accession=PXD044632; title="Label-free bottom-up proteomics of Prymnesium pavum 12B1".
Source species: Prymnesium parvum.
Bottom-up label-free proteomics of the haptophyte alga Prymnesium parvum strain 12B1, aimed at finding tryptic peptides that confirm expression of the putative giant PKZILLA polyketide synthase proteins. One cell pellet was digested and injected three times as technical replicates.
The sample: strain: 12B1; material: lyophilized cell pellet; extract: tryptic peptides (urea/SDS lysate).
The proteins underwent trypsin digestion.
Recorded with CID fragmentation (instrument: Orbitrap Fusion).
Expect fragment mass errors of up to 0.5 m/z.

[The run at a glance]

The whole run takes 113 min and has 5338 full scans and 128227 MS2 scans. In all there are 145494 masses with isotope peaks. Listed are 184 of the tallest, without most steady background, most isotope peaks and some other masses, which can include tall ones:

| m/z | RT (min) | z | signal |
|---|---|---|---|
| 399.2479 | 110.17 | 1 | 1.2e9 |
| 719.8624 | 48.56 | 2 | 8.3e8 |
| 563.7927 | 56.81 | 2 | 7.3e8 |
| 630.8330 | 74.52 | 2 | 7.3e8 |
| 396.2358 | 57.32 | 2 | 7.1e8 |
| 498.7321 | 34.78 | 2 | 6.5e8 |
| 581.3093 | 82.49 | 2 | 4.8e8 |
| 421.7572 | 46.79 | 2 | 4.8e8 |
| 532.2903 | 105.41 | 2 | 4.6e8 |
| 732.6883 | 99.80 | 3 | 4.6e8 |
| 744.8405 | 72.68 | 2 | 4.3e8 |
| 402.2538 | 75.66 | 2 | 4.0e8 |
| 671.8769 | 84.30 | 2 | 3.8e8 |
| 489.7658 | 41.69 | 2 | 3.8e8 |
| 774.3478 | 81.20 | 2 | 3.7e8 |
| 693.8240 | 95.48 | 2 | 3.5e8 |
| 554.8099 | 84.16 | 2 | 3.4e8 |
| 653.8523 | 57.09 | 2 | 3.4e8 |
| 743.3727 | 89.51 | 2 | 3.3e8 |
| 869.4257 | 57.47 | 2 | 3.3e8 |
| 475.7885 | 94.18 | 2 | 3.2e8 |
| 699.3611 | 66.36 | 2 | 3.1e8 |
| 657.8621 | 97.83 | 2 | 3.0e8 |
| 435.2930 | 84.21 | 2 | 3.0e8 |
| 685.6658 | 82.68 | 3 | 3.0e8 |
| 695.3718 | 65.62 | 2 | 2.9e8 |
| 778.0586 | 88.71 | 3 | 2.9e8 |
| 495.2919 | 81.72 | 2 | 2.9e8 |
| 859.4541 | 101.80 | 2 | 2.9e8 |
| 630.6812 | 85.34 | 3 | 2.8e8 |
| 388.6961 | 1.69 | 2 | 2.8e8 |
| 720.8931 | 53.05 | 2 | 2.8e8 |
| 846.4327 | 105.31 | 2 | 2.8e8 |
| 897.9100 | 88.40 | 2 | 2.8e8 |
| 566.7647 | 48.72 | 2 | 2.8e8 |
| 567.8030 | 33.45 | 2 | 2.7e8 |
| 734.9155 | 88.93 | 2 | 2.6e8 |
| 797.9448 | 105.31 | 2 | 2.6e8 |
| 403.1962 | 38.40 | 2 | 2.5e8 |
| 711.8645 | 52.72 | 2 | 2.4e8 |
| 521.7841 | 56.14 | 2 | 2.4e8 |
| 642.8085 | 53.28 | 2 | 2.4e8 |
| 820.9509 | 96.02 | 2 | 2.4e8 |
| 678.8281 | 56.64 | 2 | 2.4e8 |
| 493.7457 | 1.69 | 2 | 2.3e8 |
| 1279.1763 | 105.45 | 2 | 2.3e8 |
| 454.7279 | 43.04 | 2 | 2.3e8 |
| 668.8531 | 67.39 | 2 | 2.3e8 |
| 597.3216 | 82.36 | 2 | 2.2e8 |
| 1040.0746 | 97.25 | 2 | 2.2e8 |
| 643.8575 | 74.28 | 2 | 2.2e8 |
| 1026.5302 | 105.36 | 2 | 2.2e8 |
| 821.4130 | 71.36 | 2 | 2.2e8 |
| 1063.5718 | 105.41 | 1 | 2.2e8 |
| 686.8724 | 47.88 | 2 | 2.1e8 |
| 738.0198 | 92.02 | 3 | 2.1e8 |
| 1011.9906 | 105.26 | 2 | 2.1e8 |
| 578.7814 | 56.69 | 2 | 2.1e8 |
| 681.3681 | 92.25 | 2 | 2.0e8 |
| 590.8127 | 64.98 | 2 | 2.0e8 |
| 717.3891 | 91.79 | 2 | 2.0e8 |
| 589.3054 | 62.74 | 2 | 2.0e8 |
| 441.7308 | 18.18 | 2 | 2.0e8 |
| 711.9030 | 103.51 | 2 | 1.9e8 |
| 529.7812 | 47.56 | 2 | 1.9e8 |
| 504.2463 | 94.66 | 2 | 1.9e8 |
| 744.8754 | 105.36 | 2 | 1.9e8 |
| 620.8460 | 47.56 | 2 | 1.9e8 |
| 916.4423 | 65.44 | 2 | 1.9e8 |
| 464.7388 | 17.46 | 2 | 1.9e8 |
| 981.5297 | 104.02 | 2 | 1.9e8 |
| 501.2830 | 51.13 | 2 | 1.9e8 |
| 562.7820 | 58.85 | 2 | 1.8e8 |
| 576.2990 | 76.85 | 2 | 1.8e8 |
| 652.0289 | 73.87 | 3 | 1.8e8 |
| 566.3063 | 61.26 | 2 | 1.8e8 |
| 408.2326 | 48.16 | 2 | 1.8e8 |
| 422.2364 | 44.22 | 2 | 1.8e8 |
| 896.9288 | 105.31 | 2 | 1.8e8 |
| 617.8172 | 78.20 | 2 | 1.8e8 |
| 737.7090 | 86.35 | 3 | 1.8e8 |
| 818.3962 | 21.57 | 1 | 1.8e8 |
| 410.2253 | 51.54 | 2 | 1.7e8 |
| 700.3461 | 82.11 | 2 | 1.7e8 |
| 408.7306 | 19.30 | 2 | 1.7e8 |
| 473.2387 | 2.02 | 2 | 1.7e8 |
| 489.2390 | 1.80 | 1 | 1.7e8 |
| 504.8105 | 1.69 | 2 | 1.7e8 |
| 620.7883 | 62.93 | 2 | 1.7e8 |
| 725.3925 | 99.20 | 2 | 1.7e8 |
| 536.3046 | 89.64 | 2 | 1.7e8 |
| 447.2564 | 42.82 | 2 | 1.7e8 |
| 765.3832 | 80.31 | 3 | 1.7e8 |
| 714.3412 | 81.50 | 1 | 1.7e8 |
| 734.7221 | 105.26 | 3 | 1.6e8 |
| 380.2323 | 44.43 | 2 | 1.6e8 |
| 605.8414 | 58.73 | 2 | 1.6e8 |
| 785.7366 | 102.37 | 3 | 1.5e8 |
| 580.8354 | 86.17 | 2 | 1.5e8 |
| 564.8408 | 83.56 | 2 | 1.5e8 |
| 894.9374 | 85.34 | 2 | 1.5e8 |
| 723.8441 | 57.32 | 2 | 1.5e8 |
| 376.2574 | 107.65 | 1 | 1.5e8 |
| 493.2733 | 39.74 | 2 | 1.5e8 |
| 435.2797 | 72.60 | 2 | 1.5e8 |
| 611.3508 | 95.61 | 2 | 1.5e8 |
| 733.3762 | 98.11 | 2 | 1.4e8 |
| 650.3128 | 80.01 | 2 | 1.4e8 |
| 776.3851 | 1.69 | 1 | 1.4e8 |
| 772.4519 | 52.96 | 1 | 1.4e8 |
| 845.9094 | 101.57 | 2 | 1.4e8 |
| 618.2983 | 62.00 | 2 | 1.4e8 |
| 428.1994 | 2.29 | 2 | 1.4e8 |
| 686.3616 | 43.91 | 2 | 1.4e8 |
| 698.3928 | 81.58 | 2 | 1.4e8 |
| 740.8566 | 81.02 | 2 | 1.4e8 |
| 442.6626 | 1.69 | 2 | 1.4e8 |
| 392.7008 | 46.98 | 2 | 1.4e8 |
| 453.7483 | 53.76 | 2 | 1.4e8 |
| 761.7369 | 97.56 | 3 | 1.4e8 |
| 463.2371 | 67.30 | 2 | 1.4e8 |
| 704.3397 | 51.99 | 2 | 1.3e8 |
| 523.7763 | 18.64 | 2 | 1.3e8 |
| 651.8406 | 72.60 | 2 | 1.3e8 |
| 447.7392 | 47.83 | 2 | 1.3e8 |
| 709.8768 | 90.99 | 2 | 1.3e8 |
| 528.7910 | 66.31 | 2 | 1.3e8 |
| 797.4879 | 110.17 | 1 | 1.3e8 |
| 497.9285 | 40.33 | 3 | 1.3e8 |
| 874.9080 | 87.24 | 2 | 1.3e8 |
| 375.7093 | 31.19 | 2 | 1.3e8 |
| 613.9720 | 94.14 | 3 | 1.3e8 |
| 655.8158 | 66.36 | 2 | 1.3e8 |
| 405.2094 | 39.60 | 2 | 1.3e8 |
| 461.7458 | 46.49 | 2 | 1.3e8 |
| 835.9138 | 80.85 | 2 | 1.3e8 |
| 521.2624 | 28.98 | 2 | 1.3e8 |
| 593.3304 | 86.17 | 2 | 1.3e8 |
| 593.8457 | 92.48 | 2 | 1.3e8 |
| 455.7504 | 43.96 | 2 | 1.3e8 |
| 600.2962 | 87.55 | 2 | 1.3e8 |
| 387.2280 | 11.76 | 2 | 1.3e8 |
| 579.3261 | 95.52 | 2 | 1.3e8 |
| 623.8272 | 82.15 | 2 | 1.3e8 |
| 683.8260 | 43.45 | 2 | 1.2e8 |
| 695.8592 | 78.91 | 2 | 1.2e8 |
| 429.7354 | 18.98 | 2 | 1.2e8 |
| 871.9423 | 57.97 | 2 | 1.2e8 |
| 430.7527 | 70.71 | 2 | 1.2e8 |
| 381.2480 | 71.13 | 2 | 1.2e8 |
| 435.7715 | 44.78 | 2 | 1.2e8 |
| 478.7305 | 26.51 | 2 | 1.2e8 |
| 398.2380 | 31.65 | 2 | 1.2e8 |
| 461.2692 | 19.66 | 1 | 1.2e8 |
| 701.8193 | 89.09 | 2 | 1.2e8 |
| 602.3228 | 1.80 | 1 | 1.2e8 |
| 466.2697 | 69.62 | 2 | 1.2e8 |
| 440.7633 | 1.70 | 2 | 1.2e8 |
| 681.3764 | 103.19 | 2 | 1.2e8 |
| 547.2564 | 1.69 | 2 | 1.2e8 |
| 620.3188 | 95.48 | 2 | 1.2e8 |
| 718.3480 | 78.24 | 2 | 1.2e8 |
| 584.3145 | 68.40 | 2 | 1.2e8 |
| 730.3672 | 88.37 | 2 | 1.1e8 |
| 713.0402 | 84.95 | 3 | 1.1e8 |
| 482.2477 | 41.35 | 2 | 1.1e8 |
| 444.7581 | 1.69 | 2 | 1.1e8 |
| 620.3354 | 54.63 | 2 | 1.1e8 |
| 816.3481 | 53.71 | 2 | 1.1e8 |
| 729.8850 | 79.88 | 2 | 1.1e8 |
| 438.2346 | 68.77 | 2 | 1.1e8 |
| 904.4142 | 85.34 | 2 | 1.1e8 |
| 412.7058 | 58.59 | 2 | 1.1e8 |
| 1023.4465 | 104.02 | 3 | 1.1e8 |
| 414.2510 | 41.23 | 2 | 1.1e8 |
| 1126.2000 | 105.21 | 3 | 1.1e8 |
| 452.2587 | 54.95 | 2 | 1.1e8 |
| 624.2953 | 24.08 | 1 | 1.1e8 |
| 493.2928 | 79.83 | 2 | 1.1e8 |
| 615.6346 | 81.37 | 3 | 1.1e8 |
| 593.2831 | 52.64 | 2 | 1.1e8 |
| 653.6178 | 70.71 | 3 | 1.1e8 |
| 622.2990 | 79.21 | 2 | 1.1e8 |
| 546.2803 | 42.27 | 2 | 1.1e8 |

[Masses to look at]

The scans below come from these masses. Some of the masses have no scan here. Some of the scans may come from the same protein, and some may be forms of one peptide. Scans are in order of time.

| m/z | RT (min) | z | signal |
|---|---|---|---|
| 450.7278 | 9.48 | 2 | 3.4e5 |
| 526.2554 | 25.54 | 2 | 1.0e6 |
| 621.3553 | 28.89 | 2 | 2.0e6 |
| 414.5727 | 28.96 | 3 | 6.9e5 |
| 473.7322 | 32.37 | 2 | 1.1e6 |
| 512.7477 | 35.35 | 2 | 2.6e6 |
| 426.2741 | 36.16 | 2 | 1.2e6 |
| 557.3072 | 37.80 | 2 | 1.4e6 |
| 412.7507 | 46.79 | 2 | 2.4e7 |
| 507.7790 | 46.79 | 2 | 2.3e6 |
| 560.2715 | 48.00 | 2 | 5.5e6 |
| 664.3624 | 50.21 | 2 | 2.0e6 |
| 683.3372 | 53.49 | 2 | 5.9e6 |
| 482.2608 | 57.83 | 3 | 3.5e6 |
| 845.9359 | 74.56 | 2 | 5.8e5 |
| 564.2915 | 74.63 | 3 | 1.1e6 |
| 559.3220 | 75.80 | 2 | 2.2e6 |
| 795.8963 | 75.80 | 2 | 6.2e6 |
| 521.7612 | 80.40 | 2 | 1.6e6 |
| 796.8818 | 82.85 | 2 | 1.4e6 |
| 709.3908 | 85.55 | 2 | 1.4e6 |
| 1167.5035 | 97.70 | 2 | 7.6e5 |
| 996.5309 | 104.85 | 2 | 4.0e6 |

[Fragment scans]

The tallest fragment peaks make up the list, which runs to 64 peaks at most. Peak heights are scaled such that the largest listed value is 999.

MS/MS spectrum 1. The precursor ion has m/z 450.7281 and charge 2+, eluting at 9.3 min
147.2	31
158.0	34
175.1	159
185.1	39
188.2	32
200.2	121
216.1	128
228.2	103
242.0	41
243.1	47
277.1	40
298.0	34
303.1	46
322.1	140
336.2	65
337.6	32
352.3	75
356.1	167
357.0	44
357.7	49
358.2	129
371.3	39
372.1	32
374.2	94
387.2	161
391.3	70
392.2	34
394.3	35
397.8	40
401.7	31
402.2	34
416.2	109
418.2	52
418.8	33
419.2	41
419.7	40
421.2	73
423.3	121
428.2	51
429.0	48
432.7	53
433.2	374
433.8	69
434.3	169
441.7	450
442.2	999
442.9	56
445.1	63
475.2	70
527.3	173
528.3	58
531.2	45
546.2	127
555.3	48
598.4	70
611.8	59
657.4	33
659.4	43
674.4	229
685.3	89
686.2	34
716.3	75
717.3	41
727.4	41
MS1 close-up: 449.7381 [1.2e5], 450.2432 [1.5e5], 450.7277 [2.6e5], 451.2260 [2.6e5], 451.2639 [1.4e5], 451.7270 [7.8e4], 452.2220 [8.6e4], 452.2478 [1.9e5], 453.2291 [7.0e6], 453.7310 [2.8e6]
Annotation: [(175.1, "y1+"), (188.2, "a2+"), (216.1, "b2+"), (228.2, "y2-H2O+"), (303.1, "b3+"), (356.1, "b4-H2O+"), (357.0, "b4-H2O+ isotope"), (374.2, "b4+"), (441.7, "parent-H2O++"), (527.3, "y5+"), (528.3, "y5+ isotope"), (598.4, "y6+"), (685.3, "y7+"), (686.2, "y7+ isotope")]
Top hit: NTSAPSPAR (prob. 0.40) or another sequence or form (prob. 0.60)

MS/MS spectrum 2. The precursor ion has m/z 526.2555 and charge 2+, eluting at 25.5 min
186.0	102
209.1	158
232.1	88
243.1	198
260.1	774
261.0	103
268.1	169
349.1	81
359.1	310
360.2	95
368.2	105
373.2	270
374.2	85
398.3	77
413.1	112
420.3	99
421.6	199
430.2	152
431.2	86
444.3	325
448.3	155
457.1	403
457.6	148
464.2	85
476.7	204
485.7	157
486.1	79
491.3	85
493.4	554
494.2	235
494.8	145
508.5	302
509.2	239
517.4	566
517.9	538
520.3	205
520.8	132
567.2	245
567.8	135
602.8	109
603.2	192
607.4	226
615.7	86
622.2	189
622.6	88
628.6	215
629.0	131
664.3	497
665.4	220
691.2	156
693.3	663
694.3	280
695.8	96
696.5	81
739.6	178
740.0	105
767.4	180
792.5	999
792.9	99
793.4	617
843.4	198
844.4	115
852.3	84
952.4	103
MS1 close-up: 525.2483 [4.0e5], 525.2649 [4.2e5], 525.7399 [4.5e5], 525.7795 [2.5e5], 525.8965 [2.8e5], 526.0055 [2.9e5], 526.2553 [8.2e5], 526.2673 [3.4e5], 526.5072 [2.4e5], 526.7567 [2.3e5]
Annotation: [(232.1, "a2+"), (260.1, "b2+"), (268.1, "y5++"), (349.1, "y3+"), (359.1, "b3+"), (360.2, "b3+ isotope"), (430.2, "b4+"), (448.3, "y4+"), (476.7, "y9++"), (622.2, "y6+"), (693.3, "y7+"), (694.3, "y7+ isotope"), (792.5, "y8+"), (952.4, "y9+")]
Top hit: VC(+57.02)VASSVSDK (prob. 0.99)

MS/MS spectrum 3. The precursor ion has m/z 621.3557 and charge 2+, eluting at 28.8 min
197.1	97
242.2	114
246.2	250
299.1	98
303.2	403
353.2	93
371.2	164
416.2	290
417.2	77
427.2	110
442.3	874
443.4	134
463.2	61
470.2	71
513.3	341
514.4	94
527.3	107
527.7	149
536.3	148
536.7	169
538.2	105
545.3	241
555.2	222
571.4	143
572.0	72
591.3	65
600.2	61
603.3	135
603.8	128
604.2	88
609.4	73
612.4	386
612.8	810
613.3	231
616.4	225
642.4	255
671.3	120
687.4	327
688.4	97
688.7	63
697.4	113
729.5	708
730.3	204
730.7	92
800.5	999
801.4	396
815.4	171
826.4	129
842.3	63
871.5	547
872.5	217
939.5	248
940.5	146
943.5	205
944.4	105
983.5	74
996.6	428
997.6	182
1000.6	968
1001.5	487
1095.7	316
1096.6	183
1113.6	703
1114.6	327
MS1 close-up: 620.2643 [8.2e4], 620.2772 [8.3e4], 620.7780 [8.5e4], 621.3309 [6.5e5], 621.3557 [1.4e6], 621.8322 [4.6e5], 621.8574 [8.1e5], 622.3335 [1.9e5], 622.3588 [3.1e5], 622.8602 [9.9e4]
Annotation: [(242.2, "b2+"), (246.2, "y2+"), (353.2, "b3-H2O+"), (371.2, "b3+"), (442.3, "y4+ or b4+"), (513.3, "b5+"), (514.4, "b5+ isotope"), (571.4, "y5+"), (600.2, "b6+"), (612.8, "parent-H2O++"), (642.4, "y6+"), (671.3, "b7+"), (729.5, "y7+"), (730.3, "y7+ isotope"), (800.5, "y8+"), (801.4, "y8+ isotope"), (871.5, "y9+"), (872.5, "y9+ isotope"), (983.5, "y10-NH3+"), (996.6, "b10+"), (997.6, "b10+ isotope"), (1000.6, "y10+"), (1001.5, "y10+ isotope"), (1095.7, "b11+"), (1113.6, "y11+"), (1114.6, "y11+ isotope")]
Top hit: KIEAASAEPVVK (prob. 0.99)

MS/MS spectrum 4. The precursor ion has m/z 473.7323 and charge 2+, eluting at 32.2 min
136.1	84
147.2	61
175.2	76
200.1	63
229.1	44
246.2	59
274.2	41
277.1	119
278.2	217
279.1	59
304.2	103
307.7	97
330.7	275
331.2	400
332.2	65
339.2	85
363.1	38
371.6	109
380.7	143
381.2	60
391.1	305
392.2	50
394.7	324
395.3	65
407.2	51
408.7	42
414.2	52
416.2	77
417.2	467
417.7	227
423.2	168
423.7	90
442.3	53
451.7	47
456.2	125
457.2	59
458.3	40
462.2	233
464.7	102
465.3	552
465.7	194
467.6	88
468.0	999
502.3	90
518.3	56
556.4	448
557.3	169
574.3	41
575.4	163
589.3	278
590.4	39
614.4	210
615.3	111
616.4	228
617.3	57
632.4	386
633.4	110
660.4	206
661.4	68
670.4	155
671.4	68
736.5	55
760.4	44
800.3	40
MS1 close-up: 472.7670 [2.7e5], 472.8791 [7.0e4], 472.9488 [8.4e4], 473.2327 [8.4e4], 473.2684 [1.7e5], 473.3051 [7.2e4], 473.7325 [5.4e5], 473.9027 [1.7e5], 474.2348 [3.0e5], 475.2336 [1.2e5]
Annotation: none made
Top hit: unidentified

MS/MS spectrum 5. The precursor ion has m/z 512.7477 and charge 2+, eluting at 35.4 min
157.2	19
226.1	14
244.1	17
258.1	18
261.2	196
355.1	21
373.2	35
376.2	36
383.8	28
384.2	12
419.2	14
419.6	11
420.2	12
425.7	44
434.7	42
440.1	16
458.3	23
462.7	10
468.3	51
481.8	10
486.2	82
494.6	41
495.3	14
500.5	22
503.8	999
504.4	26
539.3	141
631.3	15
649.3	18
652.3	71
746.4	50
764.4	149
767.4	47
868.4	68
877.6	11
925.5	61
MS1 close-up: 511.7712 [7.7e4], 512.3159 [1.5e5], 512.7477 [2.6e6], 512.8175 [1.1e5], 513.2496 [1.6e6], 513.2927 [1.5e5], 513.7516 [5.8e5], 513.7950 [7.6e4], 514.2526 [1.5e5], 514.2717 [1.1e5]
Annotation: [(157.2, "b2+"), (258.1, "b3+"), (261.2, "y2+"), (355.1, "b4-H2O+"), (373.2, "b4+"), (376.2, "y3+"), (425.7, "y7-H2O++"), (434.7, "y7++"), (458.3, "a5+"), (468.3, "b5-H2O+"), (486.2, "b5+"), (503.8, "parent-H2O++"), (539.3, "y4+"), (649.3, "b6+"), (652.3, "y5+"), (746.4, "b7-H2O+"), (764.4, "b7+"), (767.4, "y6+"), (868.4, "y7+"), (925.5, "y8+")]
Top hit: VGTDIYDNK (prob. 0.99)

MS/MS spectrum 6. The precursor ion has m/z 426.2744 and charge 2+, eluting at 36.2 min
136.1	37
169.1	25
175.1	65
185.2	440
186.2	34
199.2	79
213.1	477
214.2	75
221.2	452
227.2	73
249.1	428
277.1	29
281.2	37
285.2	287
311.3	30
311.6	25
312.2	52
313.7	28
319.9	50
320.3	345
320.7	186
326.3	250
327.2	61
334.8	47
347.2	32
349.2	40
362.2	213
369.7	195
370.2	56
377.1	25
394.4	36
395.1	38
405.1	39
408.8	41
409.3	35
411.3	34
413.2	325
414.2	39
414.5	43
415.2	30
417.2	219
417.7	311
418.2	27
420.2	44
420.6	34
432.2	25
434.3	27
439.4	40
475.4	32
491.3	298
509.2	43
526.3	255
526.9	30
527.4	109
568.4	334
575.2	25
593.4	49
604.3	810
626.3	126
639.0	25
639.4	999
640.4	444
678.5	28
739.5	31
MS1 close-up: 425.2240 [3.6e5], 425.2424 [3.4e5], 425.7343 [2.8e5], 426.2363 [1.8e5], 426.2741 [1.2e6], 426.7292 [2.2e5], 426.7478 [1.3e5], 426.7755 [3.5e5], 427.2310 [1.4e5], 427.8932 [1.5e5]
Annotation: [(175.1, "y1+"), (185.2, "a2+"), (213.1, "b2+"), (312.2, "y2+"), (320.3, "y5++"), (326.3, "b3+"), (369.7, "y6++"), (411.3, "a4+"), (413.2, "y3+"), (414.2, "y3+ isotope"), (417.7, "parent-H2O++"), (439.4, "b4+"), (526.3, "y4+"), (639.4, "y5+"), (640.4, "y5+ isotope")]
Top hit: IVLLTHR (prob. 0.95)

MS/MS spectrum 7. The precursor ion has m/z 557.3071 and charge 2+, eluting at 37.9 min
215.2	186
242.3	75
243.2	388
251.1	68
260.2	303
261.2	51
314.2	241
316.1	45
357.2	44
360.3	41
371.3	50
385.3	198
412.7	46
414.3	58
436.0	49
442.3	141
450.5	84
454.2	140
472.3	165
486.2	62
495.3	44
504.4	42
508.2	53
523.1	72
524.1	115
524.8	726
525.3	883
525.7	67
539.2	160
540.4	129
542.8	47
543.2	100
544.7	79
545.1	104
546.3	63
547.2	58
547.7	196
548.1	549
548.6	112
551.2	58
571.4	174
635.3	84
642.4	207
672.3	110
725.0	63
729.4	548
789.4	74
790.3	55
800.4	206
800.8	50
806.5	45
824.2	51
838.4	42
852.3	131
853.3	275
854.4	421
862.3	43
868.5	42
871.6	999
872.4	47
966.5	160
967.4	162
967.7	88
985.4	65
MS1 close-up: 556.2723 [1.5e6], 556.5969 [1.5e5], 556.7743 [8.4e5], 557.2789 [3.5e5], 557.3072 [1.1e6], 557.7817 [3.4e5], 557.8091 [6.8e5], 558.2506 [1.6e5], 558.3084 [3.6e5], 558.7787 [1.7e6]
Compared with scan 3, the neutral mass is about 128.10 Da lighter. Recurring here: scan 3's y5+, y6+, y7+, y8+ and y9+. Shifted by that mass: that scan's b3+ to 243.2 (b2+ here), b5+ to 385.3 (b4+ here), b6+ to 472.3 (b5+ here), b7+ to 543.2 (b6+ here), b10+ to 868.5 (b9+ here).
Annotation: [(215.2, "a2+"), (243.2, "b2+"), (314.2, "b3+"), (357.2, "a4+"), (385.3, "b4+"), (442.3, "y4+"), (454.2, "b5-H2O+"), (472.3, "b5+"), (525.3, "b6-H2O+"), (543.2, "b6+"), (548.1, "parent-H2O++"), (571.4, "y5+"), (642.4, "y6+"), (672.3, "b7+"), (729.4, "y7+"), (800.4, "y8+"), (868.5, "b9+"), (871.6, "y9+"), (872.4, "y9+ isotope"), (967.4, "b10+")]
Top hit: IEAASAEPVVK (prob. 0.99)

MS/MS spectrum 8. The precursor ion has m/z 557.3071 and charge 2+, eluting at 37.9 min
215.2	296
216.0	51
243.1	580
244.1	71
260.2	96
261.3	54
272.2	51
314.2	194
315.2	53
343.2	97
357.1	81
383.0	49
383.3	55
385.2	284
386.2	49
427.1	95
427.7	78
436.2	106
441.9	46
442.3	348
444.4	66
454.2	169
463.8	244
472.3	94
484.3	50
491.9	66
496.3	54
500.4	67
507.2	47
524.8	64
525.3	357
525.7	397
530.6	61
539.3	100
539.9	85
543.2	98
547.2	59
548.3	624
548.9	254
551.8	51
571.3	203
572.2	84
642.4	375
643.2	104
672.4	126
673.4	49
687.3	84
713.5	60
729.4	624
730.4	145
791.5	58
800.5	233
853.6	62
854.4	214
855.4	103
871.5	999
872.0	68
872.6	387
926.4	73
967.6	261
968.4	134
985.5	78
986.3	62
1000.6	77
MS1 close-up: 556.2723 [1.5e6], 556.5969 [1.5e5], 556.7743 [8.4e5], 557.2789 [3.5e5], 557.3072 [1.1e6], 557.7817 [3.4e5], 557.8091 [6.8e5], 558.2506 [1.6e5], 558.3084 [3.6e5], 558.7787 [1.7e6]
The same precursor as scan 7 and at about the same time. The peaks in common include that scan's b7+, b10+, y4+, y5+, y6+, y7+, y8+ and y9+.
Annotation: [(215.2, "a2+"), (243.1, "b2+"), (314.2, "b3+"), (357.1, "a4+"), (385.2, "b4+"), (386.2, "b4+ isotope"), (436.2, "y9++"), (442.3, "y4+"), (454.2, "b5-H2O+"), (472.3, "b5+"), (525.3, "b6-H2O+"), (543.2, "b6+"), (548.3, "parent-H2O++"), (571.3, "y5+"), (572.2, "y5+ isotope"), (642.4, "y6+"), (643.2, "y6+ isotope"), (672.4, "b7+"), (673.4, "b7+ isotope"), (729.4, "y7+"), (730.4, "y7+ isotope"), (800.5, "y8+"), (853.6, "y9-H2O+"), (871.5, "y9+"), (967.6, "b10+"), (968.4, "b10+ isotope"), (1000.6, "y10+")]
Top hit: IEAASAEPVVK (prob. 0.99)

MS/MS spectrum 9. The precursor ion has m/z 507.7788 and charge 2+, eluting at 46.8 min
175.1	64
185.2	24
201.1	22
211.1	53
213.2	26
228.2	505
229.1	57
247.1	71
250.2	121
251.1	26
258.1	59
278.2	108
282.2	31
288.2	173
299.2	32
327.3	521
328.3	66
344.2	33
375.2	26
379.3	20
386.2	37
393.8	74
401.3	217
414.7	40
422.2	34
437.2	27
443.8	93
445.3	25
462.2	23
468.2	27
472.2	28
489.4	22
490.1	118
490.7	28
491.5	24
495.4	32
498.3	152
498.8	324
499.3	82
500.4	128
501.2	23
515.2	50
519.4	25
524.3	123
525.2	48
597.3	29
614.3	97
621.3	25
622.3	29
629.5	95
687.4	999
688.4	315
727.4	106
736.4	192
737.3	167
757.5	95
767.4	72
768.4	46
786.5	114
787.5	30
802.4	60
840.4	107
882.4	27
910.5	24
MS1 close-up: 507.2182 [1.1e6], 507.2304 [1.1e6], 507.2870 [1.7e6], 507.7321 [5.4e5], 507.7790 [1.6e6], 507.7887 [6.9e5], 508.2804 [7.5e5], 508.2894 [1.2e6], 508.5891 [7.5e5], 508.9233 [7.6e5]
Annotation: [(175.1, "y1+"), (258.1, "b3+"), (288.2, "y2+"), (379.3, "y6++"), (386.2, "b4+"), (401.3, "y3+"), (443.8, "y7++"), (498.3, "b5-NH3+"), (498.8, "parent-H2O++"), (500.4, "y4+"), (501.2, "y4+ isotope"), (515.2, "b5+"), (597.3, "b6-NH3+"), (614.3, "b6+"), (629.5, "y5+"), (727.4, "b7+"), (757.5, "y6+"), (840.4, "b8+")]
Top hit: GAEQEVILR (prob. 0.99)

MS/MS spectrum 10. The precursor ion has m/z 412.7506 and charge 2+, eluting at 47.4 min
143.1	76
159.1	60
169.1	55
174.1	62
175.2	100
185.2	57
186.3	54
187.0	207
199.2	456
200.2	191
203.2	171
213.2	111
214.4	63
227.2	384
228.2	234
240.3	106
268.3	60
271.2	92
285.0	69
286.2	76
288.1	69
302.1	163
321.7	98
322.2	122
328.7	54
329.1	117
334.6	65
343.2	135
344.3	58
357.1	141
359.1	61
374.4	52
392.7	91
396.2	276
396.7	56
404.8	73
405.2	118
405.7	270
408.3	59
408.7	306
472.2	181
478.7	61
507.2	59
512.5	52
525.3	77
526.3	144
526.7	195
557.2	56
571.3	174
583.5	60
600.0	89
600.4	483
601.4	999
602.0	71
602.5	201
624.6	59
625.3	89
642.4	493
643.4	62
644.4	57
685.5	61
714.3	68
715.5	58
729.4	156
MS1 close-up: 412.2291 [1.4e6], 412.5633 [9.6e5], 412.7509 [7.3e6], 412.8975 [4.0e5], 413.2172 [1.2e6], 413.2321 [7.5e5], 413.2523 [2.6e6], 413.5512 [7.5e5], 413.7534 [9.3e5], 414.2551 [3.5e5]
Annotation: none made
Top hit: no peptide assigned

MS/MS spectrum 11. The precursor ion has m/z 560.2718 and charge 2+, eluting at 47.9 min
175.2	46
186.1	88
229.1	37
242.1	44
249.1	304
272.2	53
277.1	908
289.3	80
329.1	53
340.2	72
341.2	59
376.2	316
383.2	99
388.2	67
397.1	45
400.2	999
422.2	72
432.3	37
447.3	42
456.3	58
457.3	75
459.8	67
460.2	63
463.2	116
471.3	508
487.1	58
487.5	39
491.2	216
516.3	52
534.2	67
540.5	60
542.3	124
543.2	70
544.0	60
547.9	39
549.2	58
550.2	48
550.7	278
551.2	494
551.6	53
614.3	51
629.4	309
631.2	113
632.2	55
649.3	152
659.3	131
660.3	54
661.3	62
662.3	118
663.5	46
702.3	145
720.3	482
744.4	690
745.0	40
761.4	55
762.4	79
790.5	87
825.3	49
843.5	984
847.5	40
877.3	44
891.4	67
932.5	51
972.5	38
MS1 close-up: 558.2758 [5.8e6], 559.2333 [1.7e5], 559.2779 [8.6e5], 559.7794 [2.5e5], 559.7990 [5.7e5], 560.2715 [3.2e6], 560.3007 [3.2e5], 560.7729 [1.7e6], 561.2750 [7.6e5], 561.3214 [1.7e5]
Annotation: [(175.2, "y1+"), (249.1, "a2+"), (277.1, "b2+"), (376.2, "b3+"), (383.2, "y4-NH3+"), (400.2, "y4+"), (422.2, "y9++"), (463.2, "a4+"), (471.3, "y5+"), (491.2, "b4+"), (534.2, "a5+"), (551.2, "parent-H2O++"), (629.4, "y7+"), (631.2, "b6-H2O+"), (632.2, "b6-H2O+ isotope"), (649.3, "b6+"), (702.3, "b7-H2O+"), (720.3, "b7+"), (744.4, "y8+"), (825.3, "y9-H2O+"), (843.5, "y9+"), (972.5, "y10+")]
Top hit: FEVDASAPAGR (prob. 0.98)

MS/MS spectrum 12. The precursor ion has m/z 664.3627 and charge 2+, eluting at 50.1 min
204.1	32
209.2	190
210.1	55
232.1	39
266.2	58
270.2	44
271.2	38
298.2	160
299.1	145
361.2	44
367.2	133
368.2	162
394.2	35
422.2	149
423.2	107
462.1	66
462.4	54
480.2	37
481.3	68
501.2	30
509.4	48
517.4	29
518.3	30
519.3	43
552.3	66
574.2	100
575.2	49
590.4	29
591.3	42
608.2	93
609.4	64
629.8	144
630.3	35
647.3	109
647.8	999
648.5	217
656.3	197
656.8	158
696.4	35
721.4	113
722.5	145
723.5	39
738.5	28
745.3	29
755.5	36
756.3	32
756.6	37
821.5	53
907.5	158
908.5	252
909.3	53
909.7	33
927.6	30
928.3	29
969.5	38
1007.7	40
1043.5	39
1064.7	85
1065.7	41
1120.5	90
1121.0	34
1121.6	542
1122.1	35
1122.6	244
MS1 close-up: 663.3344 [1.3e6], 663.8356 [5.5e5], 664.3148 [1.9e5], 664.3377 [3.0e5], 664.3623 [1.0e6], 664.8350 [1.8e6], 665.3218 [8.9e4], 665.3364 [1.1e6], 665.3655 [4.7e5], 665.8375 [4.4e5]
Annotation: none made
Top hit: no peptide assigned

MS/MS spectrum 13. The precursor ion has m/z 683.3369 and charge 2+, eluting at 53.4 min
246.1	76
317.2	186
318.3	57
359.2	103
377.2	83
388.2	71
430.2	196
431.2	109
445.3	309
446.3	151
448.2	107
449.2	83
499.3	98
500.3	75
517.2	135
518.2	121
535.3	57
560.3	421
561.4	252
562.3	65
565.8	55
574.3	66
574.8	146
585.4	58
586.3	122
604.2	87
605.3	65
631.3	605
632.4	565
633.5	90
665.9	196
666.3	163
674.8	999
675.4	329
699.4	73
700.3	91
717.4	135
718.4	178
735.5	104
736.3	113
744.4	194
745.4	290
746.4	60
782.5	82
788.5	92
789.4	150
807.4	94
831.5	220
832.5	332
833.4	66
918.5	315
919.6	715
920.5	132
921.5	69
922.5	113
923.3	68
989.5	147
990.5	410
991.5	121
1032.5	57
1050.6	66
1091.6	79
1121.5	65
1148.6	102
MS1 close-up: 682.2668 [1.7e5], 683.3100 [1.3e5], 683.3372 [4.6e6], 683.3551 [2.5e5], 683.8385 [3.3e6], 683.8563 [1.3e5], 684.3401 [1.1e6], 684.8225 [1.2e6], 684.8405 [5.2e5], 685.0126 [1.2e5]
Annotation: [(246.1, "y2+"), (317.2, "y3+"), (359.2, "b4-H2O+"), (377.2, "b4+"), (388.2, "y4+"), (430.2, "b5-H2O+"), (445.3, "y5+"), (448.2, "b5+"), (517.2, "b6-H2O+"), (535.3, "b6+"), (560.3, "y6+"), (574.3, "y13++"), (604.2, "b7-H2O+"), (631.3, "y7+"), (674.8, "parent-H2O++"), (717.4, "b8-H2O+"), (735.5, "b8+"), (744.4, "y8+"), (788.5, "b9-H2O+"), (831.5, "y9+"), (918.5, "y10+"), (921.5, "b10+"), (989.5, "y11+"), (1032.5, "b12-NH3+")]
Top hit: FAGTASSLADGAAAR (prob. 0.99)

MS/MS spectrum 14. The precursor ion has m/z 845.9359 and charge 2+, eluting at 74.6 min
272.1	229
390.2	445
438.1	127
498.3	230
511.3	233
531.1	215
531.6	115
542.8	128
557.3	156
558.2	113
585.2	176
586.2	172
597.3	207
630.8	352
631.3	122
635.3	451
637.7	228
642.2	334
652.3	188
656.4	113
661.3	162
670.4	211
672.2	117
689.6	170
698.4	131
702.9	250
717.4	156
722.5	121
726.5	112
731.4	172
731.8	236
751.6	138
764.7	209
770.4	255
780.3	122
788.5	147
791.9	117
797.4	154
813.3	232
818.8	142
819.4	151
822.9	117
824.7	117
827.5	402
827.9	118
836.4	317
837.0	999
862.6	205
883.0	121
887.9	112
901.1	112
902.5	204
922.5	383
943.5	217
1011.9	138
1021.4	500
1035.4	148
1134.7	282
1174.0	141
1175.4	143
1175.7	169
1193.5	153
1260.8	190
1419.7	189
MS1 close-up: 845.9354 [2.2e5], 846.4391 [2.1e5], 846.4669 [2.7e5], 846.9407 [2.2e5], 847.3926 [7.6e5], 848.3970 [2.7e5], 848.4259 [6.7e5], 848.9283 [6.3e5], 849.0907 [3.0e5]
Annotation: [(272.1, "y2+"), (498.3, "y4+"), (511.3, "y9++"), (557.3, "b6+"), (635.3, "y5+"), (642.2, "a7+"), (652.3, "b7-H2O+"), (670.4, "b7+"), (722.5, "y6+"), (751.6, "b8-H2O+"), (837.0, "parent-H2O++"), (922.5, "y8+"), (1021.4, "y9+"), (1134.7, "y10+"), (1175.7, "b12-H2O+"), (1193.5, "b12+"), (1419.7, "b14+")]
Top hit: SDGALLLVAESHPEPR (prob. 0.90)

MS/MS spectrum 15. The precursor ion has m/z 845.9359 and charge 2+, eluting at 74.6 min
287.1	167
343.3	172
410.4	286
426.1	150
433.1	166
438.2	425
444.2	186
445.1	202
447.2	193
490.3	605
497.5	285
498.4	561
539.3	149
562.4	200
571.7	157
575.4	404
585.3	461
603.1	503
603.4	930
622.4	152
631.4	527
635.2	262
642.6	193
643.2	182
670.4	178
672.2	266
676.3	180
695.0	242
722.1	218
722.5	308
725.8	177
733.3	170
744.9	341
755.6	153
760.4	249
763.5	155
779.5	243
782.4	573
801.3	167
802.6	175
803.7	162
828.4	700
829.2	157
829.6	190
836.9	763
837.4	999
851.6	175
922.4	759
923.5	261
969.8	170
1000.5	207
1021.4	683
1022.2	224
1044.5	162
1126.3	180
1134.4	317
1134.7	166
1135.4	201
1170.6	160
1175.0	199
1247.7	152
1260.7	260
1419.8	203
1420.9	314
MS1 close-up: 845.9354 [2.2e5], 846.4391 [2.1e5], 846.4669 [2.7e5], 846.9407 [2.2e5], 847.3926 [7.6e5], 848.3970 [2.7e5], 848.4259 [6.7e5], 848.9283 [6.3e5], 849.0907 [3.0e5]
Same precursor as scan 14 and at about the same time. The peaks in common include that scan's b7+, b14+, y4+, y5+, y6+, y8+, y9+ and y10+.
Annotation: [(426.1, "b5-H2O+"), (444.2, "b5+"), (498.4, "y4+"), (539.3, "b6-H2O+"), (635.2, "y5+"), (670.4, "b7+"), (722.5, "y6+"), (744.9, "y14++"), (802.6, "y15++"), (836.9, "parent-H2O++"), (851.6, "y7+"), (922.4, "y8+"), (923.5, "y8+ isotope"), (1021.4, "y9+"), (1022.2, "y9+ isotope"), (1134.4, "y10+"), (1247.7, "y11+"), (1419.8, "b14+")]
Top hit: SDGALLLVAESHPEPR (prob. 0.99)

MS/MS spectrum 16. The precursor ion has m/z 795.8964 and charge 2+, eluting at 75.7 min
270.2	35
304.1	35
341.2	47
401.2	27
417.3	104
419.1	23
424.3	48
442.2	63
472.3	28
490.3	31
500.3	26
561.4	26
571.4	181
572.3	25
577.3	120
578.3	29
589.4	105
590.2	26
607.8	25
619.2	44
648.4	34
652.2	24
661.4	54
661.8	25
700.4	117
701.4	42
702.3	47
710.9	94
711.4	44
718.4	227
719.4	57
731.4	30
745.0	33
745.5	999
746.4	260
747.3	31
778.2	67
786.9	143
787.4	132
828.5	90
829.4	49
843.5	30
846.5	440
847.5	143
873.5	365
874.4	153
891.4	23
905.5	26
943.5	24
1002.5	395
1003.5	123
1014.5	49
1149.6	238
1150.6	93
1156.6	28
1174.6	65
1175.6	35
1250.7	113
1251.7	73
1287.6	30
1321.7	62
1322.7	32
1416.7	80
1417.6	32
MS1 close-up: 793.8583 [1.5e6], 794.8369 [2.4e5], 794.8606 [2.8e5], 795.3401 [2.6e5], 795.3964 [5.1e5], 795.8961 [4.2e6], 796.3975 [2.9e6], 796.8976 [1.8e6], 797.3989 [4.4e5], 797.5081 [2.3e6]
Annotation: [(270.2, "b3+"), (304.1, "y2+"), (341.2, "b4+"), (417.3, "y3+"), (424.3, "b5-H2O+"), (442.2, "b5+"), (561.4, "a6+"), (571.4, "b6-H2O+"), (572.3, "b6-H2O+ isotope"), (577.3, "y4+"), (578.3, "y4+ isotope"), (589.4, "b6+"), (648.4, "y5+"), (661.4, "y11++"), (700.4, "b7-H2O+"), (701.4, "b7-H2O+ isotope"), (710.9, "y12++"), (718.4, "b7+"), (719.4, "b7+ isotope"), (745.5, "y6+"), (746.4, "y6+ isotope"), (786.9, "parent-H2O++"), (828.5, "b8-H2O+"), (846.5, "b8+"), (847.5, "b8+ isotope"), (873.5, "y7+"), (874.4, "y7+ isotope"), (943.5, "b9+"), (1002.5, "y8+"), (1003.5, "y8+ isotope"), (1014.5, "b10+"), (1149.6, "y9+"), (1150.6, "y9+ isotope"), (1156.6, "b11-H2O+"), (1174.6, "b11+"), (1175.6, "b11+ isotope"), (1250.7, "y10+"), (1251.7, "y10+ isotope"), (1287.6, "b12+"), (1321.7, "y11+"), (1322.7, "y11+ isotope"), (1416.7, "b13+"), (1417.6, "b13+ isotope")]
Top hit: AVVATFEQPAC(+57.02)LER (prob. 0.99)

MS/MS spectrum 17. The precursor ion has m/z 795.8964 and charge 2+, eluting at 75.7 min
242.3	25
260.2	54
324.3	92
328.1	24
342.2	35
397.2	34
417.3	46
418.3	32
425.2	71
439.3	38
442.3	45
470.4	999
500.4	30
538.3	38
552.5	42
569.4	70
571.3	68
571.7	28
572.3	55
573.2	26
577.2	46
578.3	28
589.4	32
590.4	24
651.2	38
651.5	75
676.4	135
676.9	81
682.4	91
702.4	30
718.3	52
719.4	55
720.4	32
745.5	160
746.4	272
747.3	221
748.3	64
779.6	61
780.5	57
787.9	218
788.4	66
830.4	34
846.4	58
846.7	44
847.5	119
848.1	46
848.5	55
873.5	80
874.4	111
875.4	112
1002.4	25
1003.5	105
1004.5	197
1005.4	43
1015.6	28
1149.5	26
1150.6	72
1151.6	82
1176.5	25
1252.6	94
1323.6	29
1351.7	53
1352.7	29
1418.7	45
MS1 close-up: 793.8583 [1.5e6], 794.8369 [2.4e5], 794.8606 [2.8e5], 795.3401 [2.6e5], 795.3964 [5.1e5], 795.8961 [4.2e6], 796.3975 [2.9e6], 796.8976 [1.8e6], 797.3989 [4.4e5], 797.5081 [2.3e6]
Same precursor as scan 16 and at about the same time. Shared peaks include scan 16's b7+, b8+, y3+, y4+, y6+, y7+, y8+ and y9+.
Annotation: [(242.3, "a3+"), (324.3, "b4-NH3+"), (417.3, "y3+"), (442.3, "b5+"), (571.3, "b6-H2O+"), (577.2, "y4+"), (589.4, "b6+"), (718.3, "b7+"), (745.5, "y6+"), (846.4, "b8+"), (873.5, "y7+"), (1002.4, "y8+"), (1149.5, "y9+")]
Top hit: AVVATFEQPAC(+57.02)LER (prob. 0.90)

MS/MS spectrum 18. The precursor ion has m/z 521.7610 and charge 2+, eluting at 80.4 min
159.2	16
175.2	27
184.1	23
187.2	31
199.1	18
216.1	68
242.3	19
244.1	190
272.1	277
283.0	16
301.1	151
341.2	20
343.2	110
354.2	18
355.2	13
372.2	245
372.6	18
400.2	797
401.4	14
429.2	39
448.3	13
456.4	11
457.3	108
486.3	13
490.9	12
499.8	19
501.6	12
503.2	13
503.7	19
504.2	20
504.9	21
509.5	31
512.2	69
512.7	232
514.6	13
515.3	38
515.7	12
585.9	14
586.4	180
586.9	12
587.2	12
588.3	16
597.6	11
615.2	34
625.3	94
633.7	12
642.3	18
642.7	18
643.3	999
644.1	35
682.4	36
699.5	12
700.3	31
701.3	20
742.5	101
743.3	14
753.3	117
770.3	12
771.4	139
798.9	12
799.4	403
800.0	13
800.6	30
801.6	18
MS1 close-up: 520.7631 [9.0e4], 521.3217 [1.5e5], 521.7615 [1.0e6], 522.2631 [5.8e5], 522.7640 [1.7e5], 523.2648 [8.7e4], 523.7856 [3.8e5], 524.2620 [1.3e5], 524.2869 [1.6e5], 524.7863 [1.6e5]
Annotation: [(175.2, "y1+"), (216.1, "a2+"), (244.1, "b2+"), (272.1, "y2+"), (301.1, "b3+"), (343.2, "y3+"), (372.2, "a4+"), (400.2, "y4+ or b4+"), (429.2, "a5+"), (457.3, "b5+"), (512.7, "parent-H2O++"), (586.4, "y5+"), (615.2, "a6+"), (625.3, "b6-H2O+"), (643.3, "y6+"), (682.4, "b7-H2O+"), (700.3, "b7+"), (742.5, "y7+"), (743.3, "y7+ isotope"), (753.3, "b8-H2O+"), (771.4, "b8+"), (799.4, "y8+")]
Top hit: GWGVGWGAPR (prob. 0.99)

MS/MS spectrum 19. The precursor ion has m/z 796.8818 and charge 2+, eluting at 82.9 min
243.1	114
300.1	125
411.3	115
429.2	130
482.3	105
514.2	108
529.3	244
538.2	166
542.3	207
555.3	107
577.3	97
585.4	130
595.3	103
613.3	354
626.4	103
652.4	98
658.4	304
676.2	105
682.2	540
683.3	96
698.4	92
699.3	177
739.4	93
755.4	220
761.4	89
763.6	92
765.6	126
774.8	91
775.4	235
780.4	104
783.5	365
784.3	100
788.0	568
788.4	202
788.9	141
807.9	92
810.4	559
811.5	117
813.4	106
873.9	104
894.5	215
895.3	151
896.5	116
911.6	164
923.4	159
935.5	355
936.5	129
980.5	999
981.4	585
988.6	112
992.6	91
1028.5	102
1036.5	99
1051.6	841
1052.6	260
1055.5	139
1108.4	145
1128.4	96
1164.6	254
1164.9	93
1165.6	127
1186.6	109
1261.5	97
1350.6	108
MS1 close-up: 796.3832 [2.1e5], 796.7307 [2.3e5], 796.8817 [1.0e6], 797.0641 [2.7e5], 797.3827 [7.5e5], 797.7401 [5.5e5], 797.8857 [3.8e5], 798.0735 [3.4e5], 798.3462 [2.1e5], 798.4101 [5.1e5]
Annotation: [(243.1, "b2+"), (300.1, "b3+"), (411.3, "b4-H2O+"), (429.2, "b4+"), (514.2, "a5+"), (538.2, "y4+"), (542.3, "b5+"), (585.4, "a6+"), (595.3, "b6-H2O+"), (613.3, "b6+"), (652.4, "b7-H2O+"), (682.2, "y6+"), (683.3, "y6+ isotope"), (755.4, "a8+"), (783.5, "b8+"), (784.3, "b8+ isotope"), (788.0, "parent-H2O++"), (810.4, "y7+"), (811.5, "y7+ isotope"), (894.5, "b9-NH3+"), (895.3, "b9-NH3+ isotope"), (911.6, "b9+"), (923.4, "y8+"), (980.5, "y9+"), (981.4, "y9+ isotope"), (1051.6, "y10+"), (1052.6, "y10+ isotope"), (1055.5, "b11+"), (1164.6, "y11+"), (1186.6, "b12+"), (1350.6, "y13+")]
Top hit: LEGELAGIQGSMMEK (prob. 0.99)

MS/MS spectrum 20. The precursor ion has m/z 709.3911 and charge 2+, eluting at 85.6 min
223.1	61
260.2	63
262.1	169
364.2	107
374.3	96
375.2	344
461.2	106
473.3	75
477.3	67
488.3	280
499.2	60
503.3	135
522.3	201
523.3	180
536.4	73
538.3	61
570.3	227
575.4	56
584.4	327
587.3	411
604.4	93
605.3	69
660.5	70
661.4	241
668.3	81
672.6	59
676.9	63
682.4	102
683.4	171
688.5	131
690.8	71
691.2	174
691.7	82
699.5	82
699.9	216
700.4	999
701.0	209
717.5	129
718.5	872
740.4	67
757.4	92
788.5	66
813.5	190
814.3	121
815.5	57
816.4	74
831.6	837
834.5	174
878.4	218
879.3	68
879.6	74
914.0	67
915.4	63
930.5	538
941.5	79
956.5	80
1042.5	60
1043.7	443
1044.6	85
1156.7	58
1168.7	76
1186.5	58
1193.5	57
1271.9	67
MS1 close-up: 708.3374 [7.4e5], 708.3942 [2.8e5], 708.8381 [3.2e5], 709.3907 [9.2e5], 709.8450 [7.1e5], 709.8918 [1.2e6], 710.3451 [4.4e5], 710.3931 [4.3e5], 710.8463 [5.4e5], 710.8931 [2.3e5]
Annotation: [(262.1, "y2+"), (375.2, "y3+"), (584.4, "b7-H2O+"), (587.3, "y12++"), (604.4, "y5+"), (683.4, "b8-H2O+"), (699.5, "y6-H2O+"), (700.4, "parent-H2O++"), (717.5, "y6+"), (816.4, "y7+"), (1043.7, "b11+"), (1044.6, "b11+ isotope")]
Top hit: LMAASAGVLQTISR (prob. 0.85) or another sequence or form (prob. 0.15)

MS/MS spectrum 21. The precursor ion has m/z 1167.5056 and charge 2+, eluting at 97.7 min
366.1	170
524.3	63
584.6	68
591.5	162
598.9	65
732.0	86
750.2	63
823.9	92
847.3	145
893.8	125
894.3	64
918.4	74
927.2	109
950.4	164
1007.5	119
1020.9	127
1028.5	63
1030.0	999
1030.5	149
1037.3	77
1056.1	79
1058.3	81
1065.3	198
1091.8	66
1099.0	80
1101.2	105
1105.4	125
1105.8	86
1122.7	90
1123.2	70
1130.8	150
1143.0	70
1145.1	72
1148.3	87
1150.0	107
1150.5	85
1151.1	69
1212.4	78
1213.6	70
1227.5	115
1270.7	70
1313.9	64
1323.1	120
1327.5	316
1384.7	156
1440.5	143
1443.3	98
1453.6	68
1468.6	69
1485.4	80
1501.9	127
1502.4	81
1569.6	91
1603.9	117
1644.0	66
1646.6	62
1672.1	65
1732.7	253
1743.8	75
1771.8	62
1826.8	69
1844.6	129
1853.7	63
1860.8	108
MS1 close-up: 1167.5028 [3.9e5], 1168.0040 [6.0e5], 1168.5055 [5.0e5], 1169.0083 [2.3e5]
Annotation: [(591.5, "y5+"), (894.3, "b8+"), (950.4, "y8+"), (1007.5, "b9+"), (1020.9, "y18-H2O++"), (1030.0, "y18++"), (1065.3, "y9+"), (1105.4, "b10-NH3+"), (1122.7, "b10+"), (1212.4, "y10+"), (1213.6, "y10+ isotope"), (1327.5, "y11+"), (1384.7, "b12+"), (1440.5, "y12+"), (1468.6, "b13-NH3+"), (1485.4, "b13+"), (1603.9, "y13+"), (1732.7, "y14+"), (1743.8, "b15+"), (1826.8, "b16-H2O+"), (1844.6, "b16+"), (1860.8, "y16+")]
Top hit: FQPTGAEYLDFDTEETPDMK (prob. 0.99)

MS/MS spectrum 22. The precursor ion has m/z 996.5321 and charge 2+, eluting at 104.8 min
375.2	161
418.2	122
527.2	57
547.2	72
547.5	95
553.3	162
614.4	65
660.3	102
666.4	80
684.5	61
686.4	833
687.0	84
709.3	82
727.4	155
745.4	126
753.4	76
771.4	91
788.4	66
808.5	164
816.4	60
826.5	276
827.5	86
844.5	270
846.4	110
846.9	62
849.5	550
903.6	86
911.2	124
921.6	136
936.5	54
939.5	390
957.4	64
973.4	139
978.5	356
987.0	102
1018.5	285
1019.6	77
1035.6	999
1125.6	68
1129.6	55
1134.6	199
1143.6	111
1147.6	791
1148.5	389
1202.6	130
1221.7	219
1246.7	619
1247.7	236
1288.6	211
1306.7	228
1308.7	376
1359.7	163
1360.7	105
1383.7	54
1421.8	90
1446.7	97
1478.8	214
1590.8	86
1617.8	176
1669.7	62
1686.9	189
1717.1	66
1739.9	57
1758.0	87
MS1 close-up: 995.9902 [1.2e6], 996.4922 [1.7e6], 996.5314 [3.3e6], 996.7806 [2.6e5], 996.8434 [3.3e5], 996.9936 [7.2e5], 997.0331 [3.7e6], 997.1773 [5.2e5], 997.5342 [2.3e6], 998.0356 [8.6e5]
Annotation: [(375.2, "y3+"), (553.3, "b6-H2O+"), (666.4, "b7-H2O+"), (684.5, "b7+"), (686.4, "y6+"), (753.4, "b8-H2O+"), (771.4, "b8+"), (849.5, "y7+"), (939.5, "b10-H2O+"), (957.4, "b10+"), (978.5, "y8+"), (1018.5, "y9-NH3+"), (1019.6, "y9-NH3+ isotope"), (1035.6, "y9+"), (1125.6, "b12-H2O+"), (1134.6, "y10+"), (1143.6, "b12+"), (1221.7, "y11+"), (1288.6, "b13-H2O+"), (1306.7, "b13+"), (1308.7, "y12+"), (1421.8, "y13+"), (1478.8, "y14+"), (1617.8, "b16+"), (1717.1, "b17+")]
Top hit: ELSALGLSSVGEYPTIVTR (prob. 0.99)

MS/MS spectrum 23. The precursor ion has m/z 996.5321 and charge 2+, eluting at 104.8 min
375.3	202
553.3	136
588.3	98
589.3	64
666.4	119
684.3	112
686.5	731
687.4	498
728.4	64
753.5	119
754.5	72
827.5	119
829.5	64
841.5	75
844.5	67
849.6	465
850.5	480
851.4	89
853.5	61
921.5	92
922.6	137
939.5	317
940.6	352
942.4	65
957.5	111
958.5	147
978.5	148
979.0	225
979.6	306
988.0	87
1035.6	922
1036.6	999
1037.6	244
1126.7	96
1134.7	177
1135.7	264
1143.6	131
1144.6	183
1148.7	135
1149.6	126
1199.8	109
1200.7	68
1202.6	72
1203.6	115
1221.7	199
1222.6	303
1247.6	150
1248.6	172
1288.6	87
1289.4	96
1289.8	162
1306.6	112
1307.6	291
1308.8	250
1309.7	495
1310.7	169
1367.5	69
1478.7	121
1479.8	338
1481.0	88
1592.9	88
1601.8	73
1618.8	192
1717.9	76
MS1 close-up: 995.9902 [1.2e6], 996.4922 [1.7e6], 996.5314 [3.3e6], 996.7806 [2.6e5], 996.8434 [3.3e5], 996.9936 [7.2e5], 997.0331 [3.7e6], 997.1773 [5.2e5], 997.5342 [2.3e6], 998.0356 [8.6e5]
Same precursor as scan 22 and at about the same time. The peaks in common include that scan's y6+, y7+, y8+, y9+, y10+, y11+, y12+ and y14+.
Annotation: [(375.3, "y3+"), (553.3, "b6-H2O+"), (666.4, "b7-H2O+"), (684.3, "b7+"), (686.5, "y6+"), (753.5, "b8-H2O+"), (841.5, "b9-NH3+"), (849.6, "y7+"), (939.5, "b10-H2O+"), (957.5, "b10+"), (978.5, "y8+"), (1035.6, "y9+"), (1134.7, "y10+"), (1143.6, "b12+"), (1221.7, "y11+"), (1288.6, "b13-H2O+"), (1306.6, "b13+"), (1308.8, "y12+"), (1478.7, "y14+")]
Top hit: ELSALGLSSVGEYPTIVTR (prob. 0.99)

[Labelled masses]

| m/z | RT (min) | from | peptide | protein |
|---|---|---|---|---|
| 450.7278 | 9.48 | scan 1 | NTSAPSPAR (only a guess) | Centrosomal protein of 19 kDa (A0AB34JI83), if the peptide is right |
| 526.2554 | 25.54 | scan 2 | VC(+57.02)VASSVSDK | Fructose-bisphosphatase (A0AB34IUS8) |
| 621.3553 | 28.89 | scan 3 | KIEAASAEPVVK | 5'-nucleotidase (A0AB34IWM6) |
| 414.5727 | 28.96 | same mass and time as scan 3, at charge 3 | KIEAASAEPVVK | 5'-nucleotidase (A0AB34IWM6) |
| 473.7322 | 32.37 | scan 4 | unknown | - |
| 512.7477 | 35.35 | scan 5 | VGTDIYDNK | Farnesyl pyrophosphate synthase (A0AB34KC95) |
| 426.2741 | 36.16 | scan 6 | IVLLTHR | 5'-nucleotidase (A0AB34IWM6) |
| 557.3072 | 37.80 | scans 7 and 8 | IEAASAEPVVK | 5'-nucleotidase (A0AB34IWM6) |
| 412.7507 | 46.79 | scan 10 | unknown | - |
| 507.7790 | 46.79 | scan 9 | GAEQEVILR | NAD(P)-binding domain-containing protein (A0AB34JZ81) |
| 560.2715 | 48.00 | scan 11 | FEVDASAPAGR | 5'-nucleotidase (A0AB34IWM6) |
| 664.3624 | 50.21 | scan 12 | unknown | - |
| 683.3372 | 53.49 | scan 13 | FAGTASSLADGAAAR | Uncharacterized protein (A0AB34ITM8) |
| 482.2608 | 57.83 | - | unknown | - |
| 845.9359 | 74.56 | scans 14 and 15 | SDGALLLVAESHPEPR | NAD(P)-binding domain-containing protein (A0AB34JZ81) |
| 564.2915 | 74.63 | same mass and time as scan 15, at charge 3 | SDGALLLVAESHPEPR | NAD(P)-binding domain-containing protein (A0AB34JZ81) |
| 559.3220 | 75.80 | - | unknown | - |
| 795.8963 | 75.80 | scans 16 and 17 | AVVATFEQPAC(+57.02)LER | 5'-nucleotidase (A0AB34IWM6) |
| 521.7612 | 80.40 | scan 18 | GWGVGWGAPR | 5'-nucleotidase (A0AB34IWM6) |
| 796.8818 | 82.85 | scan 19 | LEGELAGIQGSMMEK | NAD(P)-binding domain-containing protein (A0AB34JZ81) |
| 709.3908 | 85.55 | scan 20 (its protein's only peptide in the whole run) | LMAASAGVLQTISR | LRRK2 ARM repeat domain-containing protein (A0AB34JS89) (rests on one peptide) |
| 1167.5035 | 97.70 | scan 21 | FQPTGAEYLDFDTEETPDMK | NAD(P)-binding domain-containing protein (A0AB34JZ81) |
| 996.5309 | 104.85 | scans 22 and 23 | ELSALGLSSVGEYPTIVTR | 5'-nucleotidase (A0AB34IWM6) |

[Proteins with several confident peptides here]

- Scans 3, 6, 7, 8, 11, 16, 17, 18, 22 and 23: 7 peptides of 5'-nucleotidase (AB1Y20_008254, A0AB34IWM6). These scans cover residues 38-47, 103-114, 257-263, 294-312, 395-408 and 519-529 of its 631 residues.
- Scans 9, 14, 15, 19 and 21: 4 peptides of NAD(P)-binding domain-containing protein (AB1Y20_014937, A0AB34JZ81). These scans cover residues 105-119, 284-292, 426-445 and 460-475 of its 514 residues.